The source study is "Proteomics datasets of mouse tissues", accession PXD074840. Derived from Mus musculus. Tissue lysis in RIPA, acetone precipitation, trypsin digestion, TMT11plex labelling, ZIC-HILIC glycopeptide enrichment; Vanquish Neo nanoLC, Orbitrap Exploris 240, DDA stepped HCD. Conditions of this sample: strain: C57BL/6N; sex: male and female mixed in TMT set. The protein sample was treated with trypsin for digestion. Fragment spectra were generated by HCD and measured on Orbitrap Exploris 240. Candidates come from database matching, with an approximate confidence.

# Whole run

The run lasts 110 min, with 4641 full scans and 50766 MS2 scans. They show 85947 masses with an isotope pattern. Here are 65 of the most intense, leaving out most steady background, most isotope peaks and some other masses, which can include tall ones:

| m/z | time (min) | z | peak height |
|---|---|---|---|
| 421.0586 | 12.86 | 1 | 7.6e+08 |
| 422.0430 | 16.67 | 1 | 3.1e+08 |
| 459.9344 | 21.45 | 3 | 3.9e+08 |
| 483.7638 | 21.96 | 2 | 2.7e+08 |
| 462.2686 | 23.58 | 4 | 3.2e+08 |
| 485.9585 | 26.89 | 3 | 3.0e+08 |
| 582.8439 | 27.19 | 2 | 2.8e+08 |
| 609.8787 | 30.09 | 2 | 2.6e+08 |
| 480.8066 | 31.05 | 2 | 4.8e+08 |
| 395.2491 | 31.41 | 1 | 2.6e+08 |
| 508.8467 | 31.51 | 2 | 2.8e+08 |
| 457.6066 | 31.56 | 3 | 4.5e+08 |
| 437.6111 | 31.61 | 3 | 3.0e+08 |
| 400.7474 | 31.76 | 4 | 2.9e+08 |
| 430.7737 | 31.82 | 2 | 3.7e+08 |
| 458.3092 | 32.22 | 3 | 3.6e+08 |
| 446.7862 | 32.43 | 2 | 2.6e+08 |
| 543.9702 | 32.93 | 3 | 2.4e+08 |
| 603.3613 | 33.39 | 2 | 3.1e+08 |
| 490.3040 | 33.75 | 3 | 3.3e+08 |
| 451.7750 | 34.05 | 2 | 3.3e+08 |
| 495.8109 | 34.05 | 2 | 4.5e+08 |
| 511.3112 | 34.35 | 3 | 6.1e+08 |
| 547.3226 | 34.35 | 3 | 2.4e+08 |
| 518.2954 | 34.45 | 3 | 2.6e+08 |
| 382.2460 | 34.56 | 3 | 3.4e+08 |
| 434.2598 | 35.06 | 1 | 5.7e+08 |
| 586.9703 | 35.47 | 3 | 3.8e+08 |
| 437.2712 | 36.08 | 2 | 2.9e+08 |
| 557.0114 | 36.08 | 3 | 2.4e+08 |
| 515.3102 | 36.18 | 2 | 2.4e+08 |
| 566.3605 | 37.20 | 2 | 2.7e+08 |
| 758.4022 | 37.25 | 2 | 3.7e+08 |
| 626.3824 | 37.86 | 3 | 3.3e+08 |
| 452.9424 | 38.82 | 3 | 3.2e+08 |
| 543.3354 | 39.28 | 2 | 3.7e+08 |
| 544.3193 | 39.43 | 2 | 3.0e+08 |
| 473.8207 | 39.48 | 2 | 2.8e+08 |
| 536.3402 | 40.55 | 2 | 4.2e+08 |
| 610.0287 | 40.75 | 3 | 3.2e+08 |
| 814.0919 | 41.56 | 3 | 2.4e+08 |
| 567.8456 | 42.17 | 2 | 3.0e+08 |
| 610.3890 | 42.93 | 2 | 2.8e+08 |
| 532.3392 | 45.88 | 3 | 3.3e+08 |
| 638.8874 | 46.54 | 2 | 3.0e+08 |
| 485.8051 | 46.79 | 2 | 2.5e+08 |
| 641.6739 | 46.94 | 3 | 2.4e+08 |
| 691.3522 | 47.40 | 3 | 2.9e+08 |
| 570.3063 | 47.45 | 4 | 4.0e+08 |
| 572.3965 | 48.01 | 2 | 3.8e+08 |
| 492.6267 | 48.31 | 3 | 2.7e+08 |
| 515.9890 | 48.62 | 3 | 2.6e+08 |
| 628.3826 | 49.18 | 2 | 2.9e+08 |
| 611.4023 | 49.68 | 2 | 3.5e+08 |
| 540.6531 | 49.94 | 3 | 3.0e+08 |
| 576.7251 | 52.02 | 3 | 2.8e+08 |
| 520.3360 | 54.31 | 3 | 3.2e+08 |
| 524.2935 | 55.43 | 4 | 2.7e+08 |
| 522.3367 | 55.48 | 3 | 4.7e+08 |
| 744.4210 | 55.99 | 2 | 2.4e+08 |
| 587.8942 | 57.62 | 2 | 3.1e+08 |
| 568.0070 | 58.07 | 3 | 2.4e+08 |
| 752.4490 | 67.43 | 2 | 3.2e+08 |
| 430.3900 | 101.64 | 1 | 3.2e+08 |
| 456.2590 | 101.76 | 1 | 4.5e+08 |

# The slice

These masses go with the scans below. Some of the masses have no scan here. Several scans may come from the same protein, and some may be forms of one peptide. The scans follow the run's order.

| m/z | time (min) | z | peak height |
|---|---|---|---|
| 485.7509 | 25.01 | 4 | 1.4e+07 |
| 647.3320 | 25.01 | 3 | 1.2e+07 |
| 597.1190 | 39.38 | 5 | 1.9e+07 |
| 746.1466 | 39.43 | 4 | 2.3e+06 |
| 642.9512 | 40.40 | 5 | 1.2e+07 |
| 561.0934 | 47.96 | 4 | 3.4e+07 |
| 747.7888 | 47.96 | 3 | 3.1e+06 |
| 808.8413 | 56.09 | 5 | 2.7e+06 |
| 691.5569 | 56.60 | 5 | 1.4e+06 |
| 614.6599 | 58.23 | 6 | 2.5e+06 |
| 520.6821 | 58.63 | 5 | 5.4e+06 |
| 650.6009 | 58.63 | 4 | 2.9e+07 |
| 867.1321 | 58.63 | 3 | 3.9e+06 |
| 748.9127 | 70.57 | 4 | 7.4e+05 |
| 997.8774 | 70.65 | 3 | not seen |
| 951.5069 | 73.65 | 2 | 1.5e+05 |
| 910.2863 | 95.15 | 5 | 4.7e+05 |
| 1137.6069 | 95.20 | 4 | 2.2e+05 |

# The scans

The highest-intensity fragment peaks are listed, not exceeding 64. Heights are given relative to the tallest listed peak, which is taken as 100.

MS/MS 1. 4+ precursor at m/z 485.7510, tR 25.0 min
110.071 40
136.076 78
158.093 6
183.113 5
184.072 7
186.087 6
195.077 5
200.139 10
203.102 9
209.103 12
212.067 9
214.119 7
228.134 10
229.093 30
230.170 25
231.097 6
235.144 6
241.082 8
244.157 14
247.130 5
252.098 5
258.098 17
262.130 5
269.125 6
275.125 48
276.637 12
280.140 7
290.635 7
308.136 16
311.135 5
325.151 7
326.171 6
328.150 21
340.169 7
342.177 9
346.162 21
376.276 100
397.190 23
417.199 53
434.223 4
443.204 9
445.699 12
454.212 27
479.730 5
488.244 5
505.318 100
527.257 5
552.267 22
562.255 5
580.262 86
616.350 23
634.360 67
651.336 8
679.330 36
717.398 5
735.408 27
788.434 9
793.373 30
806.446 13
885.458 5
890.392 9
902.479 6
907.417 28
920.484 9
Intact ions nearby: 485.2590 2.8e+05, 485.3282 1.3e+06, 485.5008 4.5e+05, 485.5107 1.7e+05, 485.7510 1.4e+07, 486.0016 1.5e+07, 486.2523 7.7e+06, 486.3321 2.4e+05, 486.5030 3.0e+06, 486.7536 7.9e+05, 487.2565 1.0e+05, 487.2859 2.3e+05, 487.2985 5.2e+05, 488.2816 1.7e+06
Sequence: HHAAYVNNLNATEEK(+229.16)
Match confidence: very high
Not ruled out: nothing close
Interpreted peaks:
| m/z | ion |
|---|---|
| 110.071 | immonium H |
| 136.076 | immonium Y |
| 158.093 | NA-CO internal |
| 186.087 | NA internal |
| 200.139 | NL-CO internal |
| 203.102 | TE-CO internal |
| 209.103 | b4 2+ |
| 214.119 | VN internal |
| 228.134 | NL internal |
| 229.093 | NN internal |
| 230.170 | cleaved tag |
| 231.097 | TE internal |
| 244.157 | y2-H2O 2+ |
| 247.130 | a2 |
| 275.125 | b2 |
| 280.140 | HAA internal |
| 290.635 | b5 2+ |
| 328.150 | b3-H2O |
| 340.169 | b6 2+ |
| 342.177 | NNL internal |
| 346.162 | b3 |
| 376.276 | y1 |
| 397.190 | b7 2+ |
| 417.199 | b4 |
| 443.204 | HAAY internal |
| 445.699 | b8-NH3 2+ |
| 454.212 | b8 2+ |
| 505.318 | y2 |
| 552.267 | a5 |
| 562.255 | b5-H2O |
| 580.262 | b5 |
| 616.350 | y3-H2O |
| 634.360 | y3 |
| 651.336 | a6 |
| 679.330 | b6 |
| 717.398 | y4-H2O |
| 735.408 | y4 |
| 788.434 | y5-H2O |
| 793.373 | b7 |
| 806.446 | y5 |
| 890.392 | b8-NH3 |
| 902.479 | y6-H2O |
| 907.417 | b8 |
| 920.484 | y6 |

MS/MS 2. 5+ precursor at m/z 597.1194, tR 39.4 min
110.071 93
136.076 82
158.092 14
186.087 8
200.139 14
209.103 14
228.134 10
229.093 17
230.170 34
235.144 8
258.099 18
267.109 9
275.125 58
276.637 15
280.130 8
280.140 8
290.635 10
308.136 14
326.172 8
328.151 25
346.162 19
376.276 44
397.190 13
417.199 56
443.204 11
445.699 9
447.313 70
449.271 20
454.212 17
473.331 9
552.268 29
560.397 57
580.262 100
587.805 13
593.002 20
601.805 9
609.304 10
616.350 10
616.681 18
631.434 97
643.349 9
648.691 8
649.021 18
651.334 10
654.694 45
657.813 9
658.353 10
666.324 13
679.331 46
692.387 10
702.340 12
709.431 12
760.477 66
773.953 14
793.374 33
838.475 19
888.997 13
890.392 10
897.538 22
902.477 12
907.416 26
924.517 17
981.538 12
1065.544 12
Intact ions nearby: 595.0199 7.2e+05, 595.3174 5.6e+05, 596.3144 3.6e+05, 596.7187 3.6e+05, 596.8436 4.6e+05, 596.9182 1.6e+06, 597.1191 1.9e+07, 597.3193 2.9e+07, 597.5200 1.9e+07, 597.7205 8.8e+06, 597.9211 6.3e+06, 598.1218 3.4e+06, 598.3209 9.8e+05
Compared with scan 1, this peptide measures about 1041.59 Da heavier. The peaks in common include scan 1's b5, b5 2+, b6, b7, b7 2+, b8, b8 2+ and y1.
Sequence: HHAAYVNNLNATEEK(+229.16)YHEALAK(+229.16)
Match confidence: very high
Not ruled out: nothing close
Interpreted peaks:
| m/z | ion |
|---|---|
| 110.071 | immonium H |
| 136.076 | immonium Y |
| 158.092 | NA-CO internal |
| 186.087 | NA internal |
| 200.139 | NL-CO internal |
| 209.103 | b4 2+ |
| 228.134 | NL internal |
| 229.093 | NN internal |
| 230.170 | cleaved tag |
| 267.109 | HE internal |
| 275.125 | b2 |
| 280.140 | HAA internal |
| 290.635 | b5 2+ |
| 328.151 | b3-H2O |
| 346.162 | b3 |
| 376.276 | y1 |
| 397.190 | b7 2+ |
| 417.199 | b4 |
| 443.204 | HAAY internal |
| 445.699 | b8-NH3 2+ |
| 447.313 | y2 |
| 449.271 | y6 2+ |
| 454.212 | b8 2+ |
| 552.268 | a5 |
| 560.397 | y3 |
| 580.262 | b5 |
| 593.002 | y11 3+ |
| 616.350 | EEK(+229.16) internal |
| 616.681 | y12 3+ |
| 631.434 | y4 |
| 651.334 | a6 |
| 654.694 | y13 3+ |
| 679.331 | b6 |
| 692.387 | y14 3+ |
| 709.431 | y8 2+ |
| 760.477 | y5 |
| 773.953 | y9 2+ |
| 793.374 | b7 |
| 838.475 | y10 2+ |
| 888.997 | y11 2+ |
| 890.392 | b8-NH3 |
| 897.538 | y6 |
| 907.416 | b8 |
| 924.517 | y12 2+ |
| 981.538 | y13 2+ |

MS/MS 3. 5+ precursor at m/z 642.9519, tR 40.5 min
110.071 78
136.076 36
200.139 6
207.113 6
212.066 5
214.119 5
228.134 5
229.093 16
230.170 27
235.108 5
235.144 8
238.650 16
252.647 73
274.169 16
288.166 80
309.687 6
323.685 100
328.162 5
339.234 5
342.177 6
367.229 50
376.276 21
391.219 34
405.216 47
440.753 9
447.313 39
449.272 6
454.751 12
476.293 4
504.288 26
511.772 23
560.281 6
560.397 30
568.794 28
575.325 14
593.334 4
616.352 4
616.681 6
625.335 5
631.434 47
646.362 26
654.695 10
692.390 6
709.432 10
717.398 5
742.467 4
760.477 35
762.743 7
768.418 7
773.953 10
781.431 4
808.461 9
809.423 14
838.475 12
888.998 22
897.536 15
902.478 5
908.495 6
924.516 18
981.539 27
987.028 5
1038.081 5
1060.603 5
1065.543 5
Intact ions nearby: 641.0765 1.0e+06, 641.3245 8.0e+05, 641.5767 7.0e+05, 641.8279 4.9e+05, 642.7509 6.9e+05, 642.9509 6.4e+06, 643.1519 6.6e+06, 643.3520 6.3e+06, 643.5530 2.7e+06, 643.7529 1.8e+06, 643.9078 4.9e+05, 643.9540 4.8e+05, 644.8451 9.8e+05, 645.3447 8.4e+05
Against scan 2, this peptide measures about 229.16 Da heavier. The peaks in common include that scan's y9 2+, y10 2+, y11 2+, y12 2+, y12 3+, y13 2+, y13 3+ and y14 3+. Moved by the same mass, divided by the ion's charge: that scan's b2 to 504.288, b3 to 575.325, b4 to 646.362, b4 2+ to 323.685, b5 to 809.423.
Sequence: (+229.16)-HHAAYVNNLNATEEK(+229.16)YHEALAK(+229.16)
Match confidence: very high
Not ruled out: nothing close
Interpreted peaks:
| m/z | ion |
|---|---|
| 110.071 | immonium H |
| 136.076 | immonium Y |
| 200.139 | NL-CO internal |
| 207.113 | AY-CO internal |
| 214.119 | VN internal |
| 228.134 | NL internal |
| 229.093 | NN internal |
| 230.170 | cleaved tag |
| 235.108 | AY internal |
| 252.647 | b2 2+ |
| 288.166 | b3 2+ |
| 323.685 | b4 2+ |
| 328.162 | VNN internal |
| 339.234 | a1 |
| 342.177 | NNL internal |
| 367.229 | b1 |
| 376.276 | y1 |
| 405.216 | b5 2+ |
| 447.313 | y2 |
| 449.272 | y6 2+ |
| 454.751 | b6 2+ |
| 476.293 | a2 |
| 504.288 | b2 |
| 511.772 | b7 2+ |
| 560.281 | b8-NH3 2+ |
| 560.397 | y3 |
| 568.794 | b8 2+ |
| 575.325 | b3 |
| 616.352 | EEK(+229.16) internal |
| 616.681 | y12 3+ |
| 625.335 | b9 2+ |
| 631.434 | y4 |
| 646.362 | b4 |
| 654.695 | y13 3+ |
| 692.390 | y14 3+ |
| 709.432 | y8 2+ |
| 717.398 | TEEK(+229.16) internal |
| 742.467 | y5-H2O |
| 760.477 | y5 |
| 768.418 | y16 3+ |
| 773.953 | y9 2+ |
| 781.431 | a5 |
| 809.423 | b5 |
| 838.475 | y10 2+ |
| 888.998 | y11 2+ |
| 897.536 | y6 |
| 908.495 | b6 |
| 924.516 | y12 2+ |
| 981.539 | y13 2+ |
| 1038.081 | y14 2+ |
| 1060.603 | y7 |

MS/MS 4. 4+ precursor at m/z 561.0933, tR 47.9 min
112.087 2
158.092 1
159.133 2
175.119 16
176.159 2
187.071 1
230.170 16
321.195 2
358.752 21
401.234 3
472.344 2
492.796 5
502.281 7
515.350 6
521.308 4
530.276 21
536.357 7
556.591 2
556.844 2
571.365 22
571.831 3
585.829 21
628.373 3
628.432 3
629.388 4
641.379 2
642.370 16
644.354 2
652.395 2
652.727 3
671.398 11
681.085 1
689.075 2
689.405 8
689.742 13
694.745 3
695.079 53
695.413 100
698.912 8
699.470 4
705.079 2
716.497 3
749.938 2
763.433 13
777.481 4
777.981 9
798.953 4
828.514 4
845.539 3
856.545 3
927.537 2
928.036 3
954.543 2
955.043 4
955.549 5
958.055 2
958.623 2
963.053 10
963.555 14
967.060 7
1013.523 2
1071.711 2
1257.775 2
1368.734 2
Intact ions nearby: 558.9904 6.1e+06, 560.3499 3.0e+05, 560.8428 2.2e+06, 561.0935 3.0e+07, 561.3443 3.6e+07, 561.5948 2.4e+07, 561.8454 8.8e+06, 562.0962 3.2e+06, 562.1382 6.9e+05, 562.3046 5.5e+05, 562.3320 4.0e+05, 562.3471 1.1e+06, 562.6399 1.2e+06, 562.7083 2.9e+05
Sequence: (+229.16)-GGGEPK(+229.16)GELLEAIK(+229.16)R
Match confidence: very high
Not ruled out: nothing close
Interpreted peaks:
| m/z | ion |
|---|---|
| 112.087 | immonium R-NH3 |
| 158.092 | y1-NH3 |
| 175.119 | y1 |
| 187.071 | GE internal |
| 230.170 | cleaved tag |
| 358.752 | y4 2+ |
| 401.234 | b3 |
| 492.796 | b6 2+ |
| 502.281 | a4 |
| 515.350 | y2-NH3 |
| 521.308 | b7 2+ |
| 530.276 | b4 |
| 536.357 | y7 2+ |
| 556.591 | precursor-H2O 4+ |
| 556.844 | precursor-H2O 4+ 13C |
| 571.365 | y11 3+ |
| 585.829 | b8 2+ |
| 628.432 | y3-NH3 |
| 629.388 | y9 2+ |
| 641.379 | GEPK(+229.16) internal |
| 642.370 | b9 2+ |
| 652.395 | y14 3+ |
| 652.727 | y14 3+ 13C |
| 698.912 | b10 2+ |
| 699.470 | y4-NH3 |
| 716.497 | y4 |
| 763.433 | b11 2+ |
| 798.953 | b12 2+ |
| 828.514 | y5-NH3 |
| 845.539 | y5 |
| 856.545 | y11 2+ |
| 958.623 | y6 |
| 1071.711 | y7 |
| 1257.775 | y9 |

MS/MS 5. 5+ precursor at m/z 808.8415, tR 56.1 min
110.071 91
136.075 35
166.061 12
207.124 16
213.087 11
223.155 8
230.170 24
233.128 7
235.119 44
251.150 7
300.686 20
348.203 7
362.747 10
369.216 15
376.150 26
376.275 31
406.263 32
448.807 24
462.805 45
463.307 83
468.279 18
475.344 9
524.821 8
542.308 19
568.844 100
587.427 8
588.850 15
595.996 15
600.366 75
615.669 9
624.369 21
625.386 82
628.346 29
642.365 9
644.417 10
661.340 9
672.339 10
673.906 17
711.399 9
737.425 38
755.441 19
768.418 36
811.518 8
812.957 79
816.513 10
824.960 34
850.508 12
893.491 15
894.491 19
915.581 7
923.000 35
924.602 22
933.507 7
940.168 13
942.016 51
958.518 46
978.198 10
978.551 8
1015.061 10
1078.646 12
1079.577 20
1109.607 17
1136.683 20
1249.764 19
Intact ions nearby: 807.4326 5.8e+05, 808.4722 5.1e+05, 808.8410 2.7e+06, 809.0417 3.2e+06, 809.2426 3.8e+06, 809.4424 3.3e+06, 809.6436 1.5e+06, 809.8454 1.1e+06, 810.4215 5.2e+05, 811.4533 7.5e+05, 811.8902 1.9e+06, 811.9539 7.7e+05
Sequence: (+229.16)-K(+229.16)HSLPDLPYDYGALEPHINAQIMQLHHSK(+229.16)
Match confidence: very high
Not ruled out: nothing close
Interpreted peaks:
| m/z | ion |
|---|---|
| 110.071 | immonium H |
| 136.075 | immonium Y |
| 207.124 | PH-CO internal |
| 213.087 | PD internal |
| 223.155 | y2-H2O 2+ |
| 230.170 | cleaved tag |
| 235.119 | PH internal |
| 251.150 | HI internal |
| 300.686 | y3 2+ |
| 348.203 | PHI internal |
| 362.747 | b2 2+ |
| 369.216 | y4 2+ |
| 376.150 | PYD internal |
| 376.275 | y1 |
| 406.263 | b3 2+ |
| 462.805 | b4 2+ |
| 463.307 | y2 |
| 542.308 | b10 3+ |
| 568.844 | b6 2+ |
| 587.427 | b1 |
| 595.996 | y13 3+ |
| 600.366 | y3 |
| 615.669 | b12 3+ |
| 625.386 | b7 2+ |
| 628.346 | y14 3+ |
| 661.340 | PHINAQ internal |
| 673.906 | b8 2+ |
| 711.399 | y10 2+ |
| 737.425 | y4 |
| 755.441 | b9 2+ |
| 768.418 | y11 2+ |
| 811.518 | b3 |
| 812.957 | b10 2+ |
| 824.960 | y12 2+ |
| 850.508 | y5 |
| 893.491 | y13 2+ |
| 894.491 | b11 2+ |
| 923.000 | b12 2+ |
| 924.602 | b4 |
| 933.507 | y14-NH3 2+ |
| 940.168 | b21 3+ |
| 942.016 | y14 2+ |
| 958.518 | b13 2+ |
| 1015.061 | b14 2+ |
| 1079.577 | b15 2+ |
| 1109.607 | y7 |
| 1136.683 | b6 |
| 1249.764 | b7 |

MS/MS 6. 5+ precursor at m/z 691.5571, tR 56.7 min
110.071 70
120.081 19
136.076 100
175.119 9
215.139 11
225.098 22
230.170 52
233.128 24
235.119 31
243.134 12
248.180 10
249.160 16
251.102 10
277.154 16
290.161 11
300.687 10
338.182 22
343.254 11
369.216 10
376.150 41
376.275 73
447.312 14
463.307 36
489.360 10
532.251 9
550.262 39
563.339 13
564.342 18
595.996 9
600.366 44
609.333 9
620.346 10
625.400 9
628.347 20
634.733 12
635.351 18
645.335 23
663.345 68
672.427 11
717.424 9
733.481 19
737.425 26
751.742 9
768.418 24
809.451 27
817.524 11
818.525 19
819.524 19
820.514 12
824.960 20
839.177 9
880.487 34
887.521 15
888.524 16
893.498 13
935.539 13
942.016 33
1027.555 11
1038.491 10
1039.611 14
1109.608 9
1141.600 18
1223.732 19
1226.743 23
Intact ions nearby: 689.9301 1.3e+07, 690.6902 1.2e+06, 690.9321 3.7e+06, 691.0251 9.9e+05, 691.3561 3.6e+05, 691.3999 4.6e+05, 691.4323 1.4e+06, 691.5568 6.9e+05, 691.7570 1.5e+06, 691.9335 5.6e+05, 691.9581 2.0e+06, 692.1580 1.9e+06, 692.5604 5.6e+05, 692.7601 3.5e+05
Relative to scan 5, this peptide measures about 586.42 Da lighter. Shared peaks include that scan's y4 2+, y7, y11 2+, y12 2+, y13 2+, y13 3+, y14 2+ and y14 3+. Moved by the same mass: scan 5's b3 to 225.098 (b2 here), b4 to 338.182 (b3 here), b6 to 550.262 (b5 here), b7 to 663.345 (b6 here).
Sequence: HSLPDLPYDYGALEPHINAQIMQLHHSK(+229.16)
Match confidence: very high
Not ruled out: nothing close
Interpreted peaks:
| m/z | ion |
|---|---|
| 110.071 | immonium H |
| 136.076 | immonium Y |
| 215.139 | LE-CO internal |
| 225.098 | b2 |
| 230.170 | cleaved tag |
| 235.119 | PH internal |
| 243.134 | LE internal |
| 300.687 | y3 2+ |
| 338.182 | b3 |
| 369.216 | y4 2+ |
| 376.150 | PYD internal |
| 376.275 | y1 |
| 463.307 | y2 |
| 532.251 | b5-H2O |
| 550.262 | b5 |
| 595.996 | y13 3+ |
| 600.366 | y3 |
| 628.347 | y14 3+ |
| 635.351 | a6 |
| 645.335 | b6-H2O |
| 663.345 | b6 |
| 737.425 | y4 |
| 751.742 | y18 3+ |
| 768.418 | y11 2+ |
| 824.960 | y12 2+ |
| 893.498 | y13 2+ |
| 942.016 | y14 2+ |
| 1038.491 | b9 |
| 1109.608 | y7 |

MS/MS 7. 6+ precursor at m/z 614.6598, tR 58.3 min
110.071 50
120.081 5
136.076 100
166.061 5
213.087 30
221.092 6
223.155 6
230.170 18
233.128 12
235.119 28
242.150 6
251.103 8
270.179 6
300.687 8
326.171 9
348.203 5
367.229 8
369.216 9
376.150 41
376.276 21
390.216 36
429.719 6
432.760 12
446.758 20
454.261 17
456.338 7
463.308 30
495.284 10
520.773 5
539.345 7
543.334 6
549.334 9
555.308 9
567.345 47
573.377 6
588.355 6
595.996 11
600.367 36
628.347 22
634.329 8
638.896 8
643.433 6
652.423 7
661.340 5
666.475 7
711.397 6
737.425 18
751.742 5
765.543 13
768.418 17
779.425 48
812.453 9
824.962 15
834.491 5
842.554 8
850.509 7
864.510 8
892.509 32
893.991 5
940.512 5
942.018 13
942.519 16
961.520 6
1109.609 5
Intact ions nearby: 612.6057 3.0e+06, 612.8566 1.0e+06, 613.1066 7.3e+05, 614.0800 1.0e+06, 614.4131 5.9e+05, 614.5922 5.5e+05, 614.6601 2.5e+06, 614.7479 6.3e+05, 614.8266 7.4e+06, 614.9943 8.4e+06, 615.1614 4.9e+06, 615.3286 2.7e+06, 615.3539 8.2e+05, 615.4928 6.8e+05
Against scan 6, the neutral mass is about 229.17 Da heavier. Shared peaks include that scan's y4 2+, y7, y11 2+, y12 2+, y13 3+, y14 2+, y14 3+ and y18 3+. Moved by the same mass: that scan's b2 to 454.261, b3 to 567.345, b5 to 779.425, b6 to 892.509.
Sequence: (+229.16)-HSLPDLPYDYGALEPHINAQIMQLHHSK(+229.16)
Match confidence: very high
Not ruled out: nothing close
Interpreted peaks:
| m/z | ion |
|---|---|
| 110.071 | immonium H |
| 136.076 | immonium Y |
| 213.087 | PD internal |
| 221.092 | YG internal |
| 223.155 | y2-H2O 2+ |
| 230.170 | cleaved tag |
| 235.119 | PH internal |
| 242.150 | QI internal |
| 300.687 | y3 2+ |
| 326.171 | LPD internal |
| 348.203 | PHI internal |
| 367.229 | b1 |
| 369.216 | y4 2+ |
| 376.150 | PYD internal |
| 376.276 | y1 |
| 390.216 | b5 2+ |
| 446.758 | b6 2+ |
| 454.261 | b2 |
| 463.308 | y2 |
| 495.284 | b7 2+ |
| 539.345 | a3 |
| 549.334 | b3-H2O |
| 555.308 | y7 2+ |
| 567.345 | b3 |
| 595.996 | y13 3+ |
| 600.367 | y3 |
| 628.347 | y14 3+ |
| 634.329 | b9 2+ |
| 661.340 | PHINAQ internal |
| 711.397 | y10 2+ |
| 737.425 | y4 |
| 751.742 | y18 3+ |
| 768.418 | y11 2+ |
| 779.425 | b5 |
| 824.962 | y12 2+ |
| 850.509 | y5 |
| 864.510 | a6 |
| 892.509 | b6 |
| 942.018 | y14 2+ |
| 942.519 | y14 2+ 13C |
| 1109.609 | y7 |

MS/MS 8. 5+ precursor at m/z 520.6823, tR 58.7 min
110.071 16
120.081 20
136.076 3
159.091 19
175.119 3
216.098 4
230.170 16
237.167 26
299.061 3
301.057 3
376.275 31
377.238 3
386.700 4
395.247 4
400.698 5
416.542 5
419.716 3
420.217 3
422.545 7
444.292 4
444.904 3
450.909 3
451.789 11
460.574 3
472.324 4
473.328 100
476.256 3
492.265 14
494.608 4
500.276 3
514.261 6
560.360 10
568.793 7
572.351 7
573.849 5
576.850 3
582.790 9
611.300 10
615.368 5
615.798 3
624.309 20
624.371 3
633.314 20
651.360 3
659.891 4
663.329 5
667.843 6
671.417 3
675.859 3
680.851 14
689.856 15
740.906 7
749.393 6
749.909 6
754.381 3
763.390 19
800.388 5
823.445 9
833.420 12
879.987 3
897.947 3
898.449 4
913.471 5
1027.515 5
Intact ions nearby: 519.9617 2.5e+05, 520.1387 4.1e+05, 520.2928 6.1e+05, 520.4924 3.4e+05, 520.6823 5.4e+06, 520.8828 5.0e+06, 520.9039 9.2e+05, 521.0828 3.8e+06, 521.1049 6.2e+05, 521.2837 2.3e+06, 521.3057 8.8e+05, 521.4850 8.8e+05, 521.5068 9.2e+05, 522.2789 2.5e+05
Sequence: (+229.16)-FN(+0.98)GGGHINHTIFWTNLSPK(+229.16)
Match confidence: very high
Not ruled out: nothing close
Interpreted peaks:
| m/z | ion |
|---|---|
| 110.071 | immonium H |
| 120.081 | immonium F |
| 159.091 | immonium W |
| 216.098 | TN internal |
| 230.170 | cleaved tag |
| 237.167 | y2 2+ |
| 376.275 | y1 |
| 377.238 | b1 |
| 400.698 | b6 2+ |
| 422.545 | b10 3+ |
| 473.328 | y2 |
| 492.265 | b2 |
| 514.261 | b8 2+ |
| 560.360 | y3 |
| 582.790 | b9 2+ |
| 624.309 | b10-H2O 2+ |
| 633.314 | b10 2+ |
| 663.329 | b5 |
| 680.851 | b11-H2O 2+ |
| 689.856 | b11 2+ |
| 754.381 | b12-H2O 2+ |
| 763.390 | b12 2+ |
| 800.388 | b6 |
| 897.947 | b14-H2O 2+ |
| 898.449 | b14-H2O 2+ 13C |
| 913.471 | b7 |
| 1027.515 | b8 |

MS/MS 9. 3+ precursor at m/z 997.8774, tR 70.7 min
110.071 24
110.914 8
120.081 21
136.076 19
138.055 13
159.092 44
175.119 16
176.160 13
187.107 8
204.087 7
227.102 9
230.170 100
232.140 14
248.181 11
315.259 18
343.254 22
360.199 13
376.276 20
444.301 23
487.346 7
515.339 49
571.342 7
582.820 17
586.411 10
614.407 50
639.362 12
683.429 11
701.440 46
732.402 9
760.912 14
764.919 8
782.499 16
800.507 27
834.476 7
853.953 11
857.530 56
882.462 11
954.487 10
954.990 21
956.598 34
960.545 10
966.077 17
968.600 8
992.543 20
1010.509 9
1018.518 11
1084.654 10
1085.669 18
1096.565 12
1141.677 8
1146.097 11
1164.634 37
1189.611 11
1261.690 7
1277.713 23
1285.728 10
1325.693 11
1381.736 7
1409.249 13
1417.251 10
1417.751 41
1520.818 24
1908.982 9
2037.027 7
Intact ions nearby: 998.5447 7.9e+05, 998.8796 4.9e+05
Sequence: (+229.16)-LTAVSVGVQGSGWGWLGFNK(+229.16)EQGR
Match confidence: very high
Not ruled out: nothing close
Interpreted peaks:
| m/z | ion |
|---|---|
| 120.081 | immonium F |
| 159.092 | immonium W |
| 175.119 | y1 |
| 187.107 | VS internal |
| 230.170 | cleaved tag |
| 232.140 | y2 |
| 315.259 | a1 |
| 343.254 | b1 |
| 360.199 | y3 |
| 444.301 | b2 |
| 487.346 | a3 |
| 515.339 | b3 |
| 582.820 | y8 2+ |
| 586.411 | a4 |
| 614.407 | b4 |
| 639.362 | y9 2+ |
| 683.429 | b5-H2O |
| 701.440 | b5 |
| 732.402 | y10 2+ |
| 760.912 | y11 2+ |
| 782.499 | b6-H2O |
| 800.507 | b6 |
| 853.953 | y12 2+ |
| 857.530 | b7 |
| 882.462 | y13 2+ |
| 954.487 | y15 2+ |
| 954.990 | y15 2+ 13C |
| 956.598 | b8 |
| 960.545 | y6 |
| 1018.518 | y16 2+ |
| 1084.654 | b9 |
| 1096.565 | y18 2+ |
| 1141.677 | b10 |
| 1146.097 | y19 2+ |
| 1164.634 | y8 |
| 1189.611 | y20 2+ |
| 1277.713 | y9 |
| 1285.728 | b12 |
| 1409.249 | b23 2+ |
| 1520.818 | y11 |

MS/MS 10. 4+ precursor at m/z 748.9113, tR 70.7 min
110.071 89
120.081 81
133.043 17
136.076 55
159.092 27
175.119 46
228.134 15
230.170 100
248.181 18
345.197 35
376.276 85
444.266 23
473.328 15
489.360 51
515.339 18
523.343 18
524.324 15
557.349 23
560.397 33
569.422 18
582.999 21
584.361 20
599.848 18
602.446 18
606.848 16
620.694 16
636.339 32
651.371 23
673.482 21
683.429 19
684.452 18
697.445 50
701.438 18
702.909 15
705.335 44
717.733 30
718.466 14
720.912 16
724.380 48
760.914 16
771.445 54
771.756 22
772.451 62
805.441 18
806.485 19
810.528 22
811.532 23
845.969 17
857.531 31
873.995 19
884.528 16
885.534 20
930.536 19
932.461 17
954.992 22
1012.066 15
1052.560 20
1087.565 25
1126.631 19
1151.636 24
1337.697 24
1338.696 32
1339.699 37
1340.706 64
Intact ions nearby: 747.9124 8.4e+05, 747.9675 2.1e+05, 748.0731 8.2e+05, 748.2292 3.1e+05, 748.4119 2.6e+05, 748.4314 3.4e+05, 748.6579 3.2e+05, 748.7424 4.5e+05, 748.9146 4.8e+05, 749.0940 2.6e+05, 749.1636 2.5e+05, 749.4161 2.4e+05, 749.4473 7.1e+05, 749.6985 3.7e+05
Sequence: (+229.16)-LTAVSVGVQGSGWGWLGFNK(+229.16)EQGR isolated at M+1
Match confidence: low
Not ruled out: nothing close
Interpreted peaks:
| m/z | ion |
|---|---|
| 120.081 | immonium F |
| 159.092 | immonium W |
| 175.119 | y1 |
| 230.170 | cleaved tag |
| 515.339 | b3 |
| 683.429 | b5-H2O |
| 701.438 | b5 |
| 760.914 | y11 2+ |
| 857.531 | b7 |
| 1087.565 | y18-H2O 2+ |

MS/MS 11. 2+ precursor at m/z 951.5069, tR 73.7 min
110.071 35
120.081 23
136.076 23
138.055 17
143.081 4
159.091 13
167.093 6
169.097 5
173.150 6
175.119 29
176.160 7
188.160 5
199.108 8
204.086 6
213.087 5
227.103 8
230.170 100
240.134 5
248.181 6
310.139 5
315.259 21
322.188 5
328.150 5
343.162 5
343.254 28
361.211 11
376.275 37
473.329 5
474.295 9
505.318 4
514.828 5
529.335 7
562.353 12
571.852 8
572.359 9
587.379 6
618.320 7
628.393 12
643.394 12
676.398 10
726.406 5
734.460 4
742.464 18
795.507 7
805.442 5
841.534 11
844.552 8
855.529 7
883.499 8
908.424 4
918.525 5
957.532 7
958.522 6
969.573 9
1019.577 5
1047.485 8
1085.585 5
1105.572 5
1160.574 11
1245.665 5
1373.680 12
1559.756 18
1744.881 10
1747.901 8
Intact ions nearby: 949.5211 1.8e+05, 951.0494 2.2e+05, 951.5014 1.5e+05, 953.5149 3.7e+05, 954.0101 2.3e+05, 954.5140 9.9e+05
Sequence: (+229.16)-IWNVINWENVTER
Match confidence: very high
Not ruled out: nothing close
Interpreted peaks:
| m/z | ion |
|---|---|
| 159.091 | immonium W |
| 175.119 | y1 |
| 230.170 | cleaved tag |
| 315.259 | a1 |
| 343.162 | ENV internal |
| 343.254 | b1 |
| 529.335 | b2 |
| 618.320 | y5 |
| 855.529 | b5 |
| 969.573 | b6 |
| 1047.485 | y8 |
| 1160.574 | y9 |
| 1373.680 | y11 |
| 1559.756 | y12 |

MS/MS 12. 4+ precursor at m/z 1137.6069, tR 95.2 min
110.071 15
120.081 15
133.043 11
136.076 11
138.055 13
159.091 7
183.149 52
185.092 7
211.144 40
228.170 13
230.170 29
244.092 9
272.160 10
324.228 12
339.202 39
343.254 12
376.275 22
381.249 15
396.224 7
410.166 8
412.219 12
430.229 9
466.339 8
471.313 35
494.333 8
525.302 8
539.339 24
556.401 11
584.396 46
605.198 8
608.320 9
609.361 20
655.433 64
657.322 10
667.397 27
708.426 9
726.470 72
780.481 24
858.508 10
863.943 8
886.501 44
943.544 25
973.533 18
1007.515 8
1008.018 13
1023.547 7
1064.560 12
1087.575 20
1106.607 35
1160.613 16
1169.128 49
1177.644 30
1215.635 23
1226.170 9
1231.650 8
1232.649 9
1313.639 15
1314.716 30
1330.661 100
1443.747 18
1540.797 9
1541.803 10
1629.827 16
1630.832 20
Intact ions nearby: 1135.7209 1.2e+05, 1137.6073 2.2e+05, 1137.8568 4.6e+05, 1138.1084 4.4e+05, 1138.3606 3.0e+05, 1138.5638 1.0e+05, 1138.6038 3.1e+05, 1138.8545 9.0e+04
Sequence: (+229.16)-LQIAAC(+57.02)SNQDPLQGTTGLIPLLGIDVWEHAYYLQYK(+229.16)
Match confidence: very high
Not ruled out: nothing close
Interpreted peaks:
| m/z | ion |
|---|---|
| 110.071 | immonium H |
| 133.043 | immonium C(cam) |
| 136.076 | immonium Y |
| 159.091 | immonium W |
| 183.149 | PL-CO internal |
| 211.144 | PL internal |
| 230.170 | cleaved tag |
| 244.092 | QD internal |
| 272.160 | TGL internal |
| 324.228 | LIP internal |
| 339.202 | PLQ internal |
| 343.254 | b1 |
| 376.275 | y1 |
| 381.249 | GLIP internal |
| 396.224 | PLQG internal |
| 471.313 | b2 |
| 494.333 | PLLGI internal |
| 539.339 | y2 |
| 556.401 | a3 |
| 584.396 | b3 |
| 609.361 | PLLGID internal |
| 655.433 | b4 |
| 667.397 | y3 |
| 726.470 | b5 |
| 780.481 | y4 |
| 858.508 | a6 |
| 886.501 | b6 |
| 943.544 | y5 |
| 973.533 | b7 |
| 1007.515 | y14 2+ |
| 1008.018 | y14 2+ 13C |
| 1087.575 | b8 |
| 1106.607 | y6 |
| 1160.613 | y7-NH3 |
| 1169.128 | y17 2+ |
| 1177.644 | y7 |
| 1215.635 | b9 |
| 1313.639 | b10-NH3 |
| 1330.661 | b10 |
| 1443.747 | y9 |
| 1540.797 | b12 |
| 1541.803 | b12 13C |
| 1629.827 | y10 |
| 1630.832 | y10 13C |

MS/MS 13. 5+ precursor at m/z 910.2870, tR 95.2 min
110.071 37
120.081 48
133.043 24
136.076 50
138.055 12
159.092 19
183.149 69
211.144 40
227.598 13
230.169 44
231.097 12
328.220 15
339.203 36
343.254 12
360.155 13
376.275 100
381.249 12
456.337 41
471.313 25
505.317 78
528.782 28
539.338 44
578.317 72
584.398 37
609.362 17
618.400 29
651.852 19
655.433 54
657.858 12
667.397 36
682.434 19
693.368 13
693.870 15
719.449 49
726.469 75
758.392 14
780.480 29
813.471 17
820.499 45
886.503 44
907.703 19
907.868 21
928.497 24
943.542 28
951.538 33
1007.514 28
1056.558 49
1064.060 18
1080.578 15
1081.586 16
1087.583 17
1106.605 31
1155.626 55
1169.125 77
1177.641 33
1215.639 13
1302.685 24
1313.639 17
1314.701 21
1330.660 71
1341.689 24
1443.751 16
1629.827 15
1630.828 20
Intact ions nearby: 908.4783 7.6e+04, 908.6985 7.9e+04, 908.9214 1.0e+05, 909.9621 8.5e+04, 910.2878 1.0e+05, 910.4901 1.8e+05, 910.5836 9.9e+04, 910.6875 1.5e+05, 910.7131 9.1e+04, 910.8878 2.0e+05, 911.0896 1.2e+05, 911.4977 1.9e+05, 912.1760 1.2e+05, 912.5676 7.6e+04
The same neutral mass as scan 12, in a different charge state and at about the same time. Recurring here: scan 12's y4, y5, y6, y7, y9, y10, y14 2+ and y17 2+.
Sequence: (+229.16)-LQIAAC(+57.02)SNQDPLQGTTGLIPLLGIDVWEHAYYLQYK(+229.16)
Match confidence: very high
Not ruled out: nothing close
Interpreted peaks:
| m/z | ion |
|---|---|
| 110.071 | immonium H |
| 133.043 | immonium C(cam) |
| 136.076 | immonium Y |
| 159.092 | immonium W |
| 183.149 | PL-CO internal |
| 211.144 | PL internal |
| 230.169 | cleaved tag |
| 339.203 | PLQ internal |
| 343.254 | b1 |
| 376.275 | y1 |
| 381.249 | GLIP internal |
| 471.313 | b2 |
| 539.338 | y2 |
| 584.398 | b3 |
| 609.362 | PLLGID internal |
| 655.433 | b4 |
| 657.858 | y8 2+ |
| 667.397 | y3 |
| 726.469 | b5 |
| 780.480 | y4 |
| 886.503 | b6 |
| 943.542 | y5 |
| 1007.514 | y14 2+ |
| 1064.060 | y15 2+ |
| 1087.583 | b8 |
| 1106.605 | y6 |
| 1169.125 | y17 2+ |
| 1177.641 | y7 |
| 1215.639 | b9 |
| 1313.639 | b10-NH3 |
| 1314.701 | y8 |
| 1330.660 | b10 |
| 1443.751 | y9 |
| 1629.827 | y10 |
| 1630.828 | y10 13C |

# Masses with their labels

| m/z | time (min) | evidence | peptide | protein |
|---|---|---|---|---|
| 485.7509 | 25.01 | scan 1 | HHAAYVNNLNATEEK(+229.16) | Sod2 |
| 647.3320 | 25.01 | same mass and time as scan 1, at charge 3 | HHAAYVNNLNATEEK(+229.16) | Sod2 |
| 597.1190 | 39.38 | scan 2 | HHAAYVNNLNATEEK(+229.16)YHEALAK(+229.16) | Sod2 |
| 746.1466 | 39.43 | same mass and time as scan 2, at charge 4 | HHAAYVNNLNATEEK(+229.16)YHEALAK(+229.16) | Sod2 |
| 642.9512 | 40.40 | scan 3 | (+229.16)-HHAAYVNNLNATEEK(+229.16)YHEALAK(+229.16) | Sod2 |
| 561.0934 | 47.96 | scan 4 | (+229.16)-GGGEPK(+229.16)GELLEAIK(+229.16)R | Sod2 |
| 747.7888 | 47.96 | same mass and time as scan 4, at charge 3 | (+229.16)-GGGEPK(+229.16)GELLEAIK(+229.16)R | Sod2 |
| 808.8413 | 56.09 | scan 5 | (+229.16)-K(+229.16)HSLPDLPYDYGALEPHINAQIMQLHHSK(+229.16) | Sod2 |
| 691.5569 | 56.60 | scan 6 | HSLPDLPYDYGALEPHINAQIMQLHHSK(+229.16) | Sod2 |
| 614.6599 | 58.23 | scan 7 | (+229.16)-HSLPDLPYDYGALEPHINAQIMQLHHSK(+229.16) | Sod2 |
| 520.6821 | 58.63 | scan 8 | (+229.16)-FN(+0.98)GGGHINHTIFWTNLSPK(+229.16) | Sod2 |
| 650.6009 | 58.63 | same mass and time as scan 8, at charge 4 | (+229.16)-FN(+0.98)GGGHINHTIFWTNLSPK(+229.16) | Sod2 |
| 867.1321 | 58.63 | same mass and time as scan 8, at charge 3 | (+229.16)-FN(+0.98)GGGHINHTIFWTNLSPK(+229.16) | Sod2 |
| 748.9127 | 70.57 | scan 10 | (+229.16)-LTAVSVGVQGSGWGWLGFNK(+229.16)EQGR isolated at M+1 (uncertain) | Sod2, if the peptide is right |
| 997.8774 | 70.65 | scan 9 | (+229.16)-LTAVSVGVQGSGWGWLGFNK(+229.16)EQGR | Sod2 |
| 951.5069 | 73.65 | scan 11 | (+229.16)-IWNVINWENVTER | Sod2 |
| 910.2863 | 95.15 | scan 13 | (+229.16)-LQIAAC(+57.02)SNQDPLQGTTGLIPLLGIDVWEHAYYLQYK(+229.16) | Sod2 |
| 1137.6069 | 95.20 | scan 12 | (+229.16)-LQIAAC(+57.02)SNQDPLQGTTGLIPLLGIDVWEHAYYLQYK(+229.16) | Sod2 |

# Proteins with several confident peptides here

- Scans 1, 2, 3, 4, 5, 6, 7, 8, 9, 11, 12 and 13: 9 peptides of Superoxide dismutase [Mn], mitochondrial (Sod2, P09671). These scans cover residues 25-75, 90-123, 135-194 and 204-216 of its 222 residues. Scan 10 may belong here too.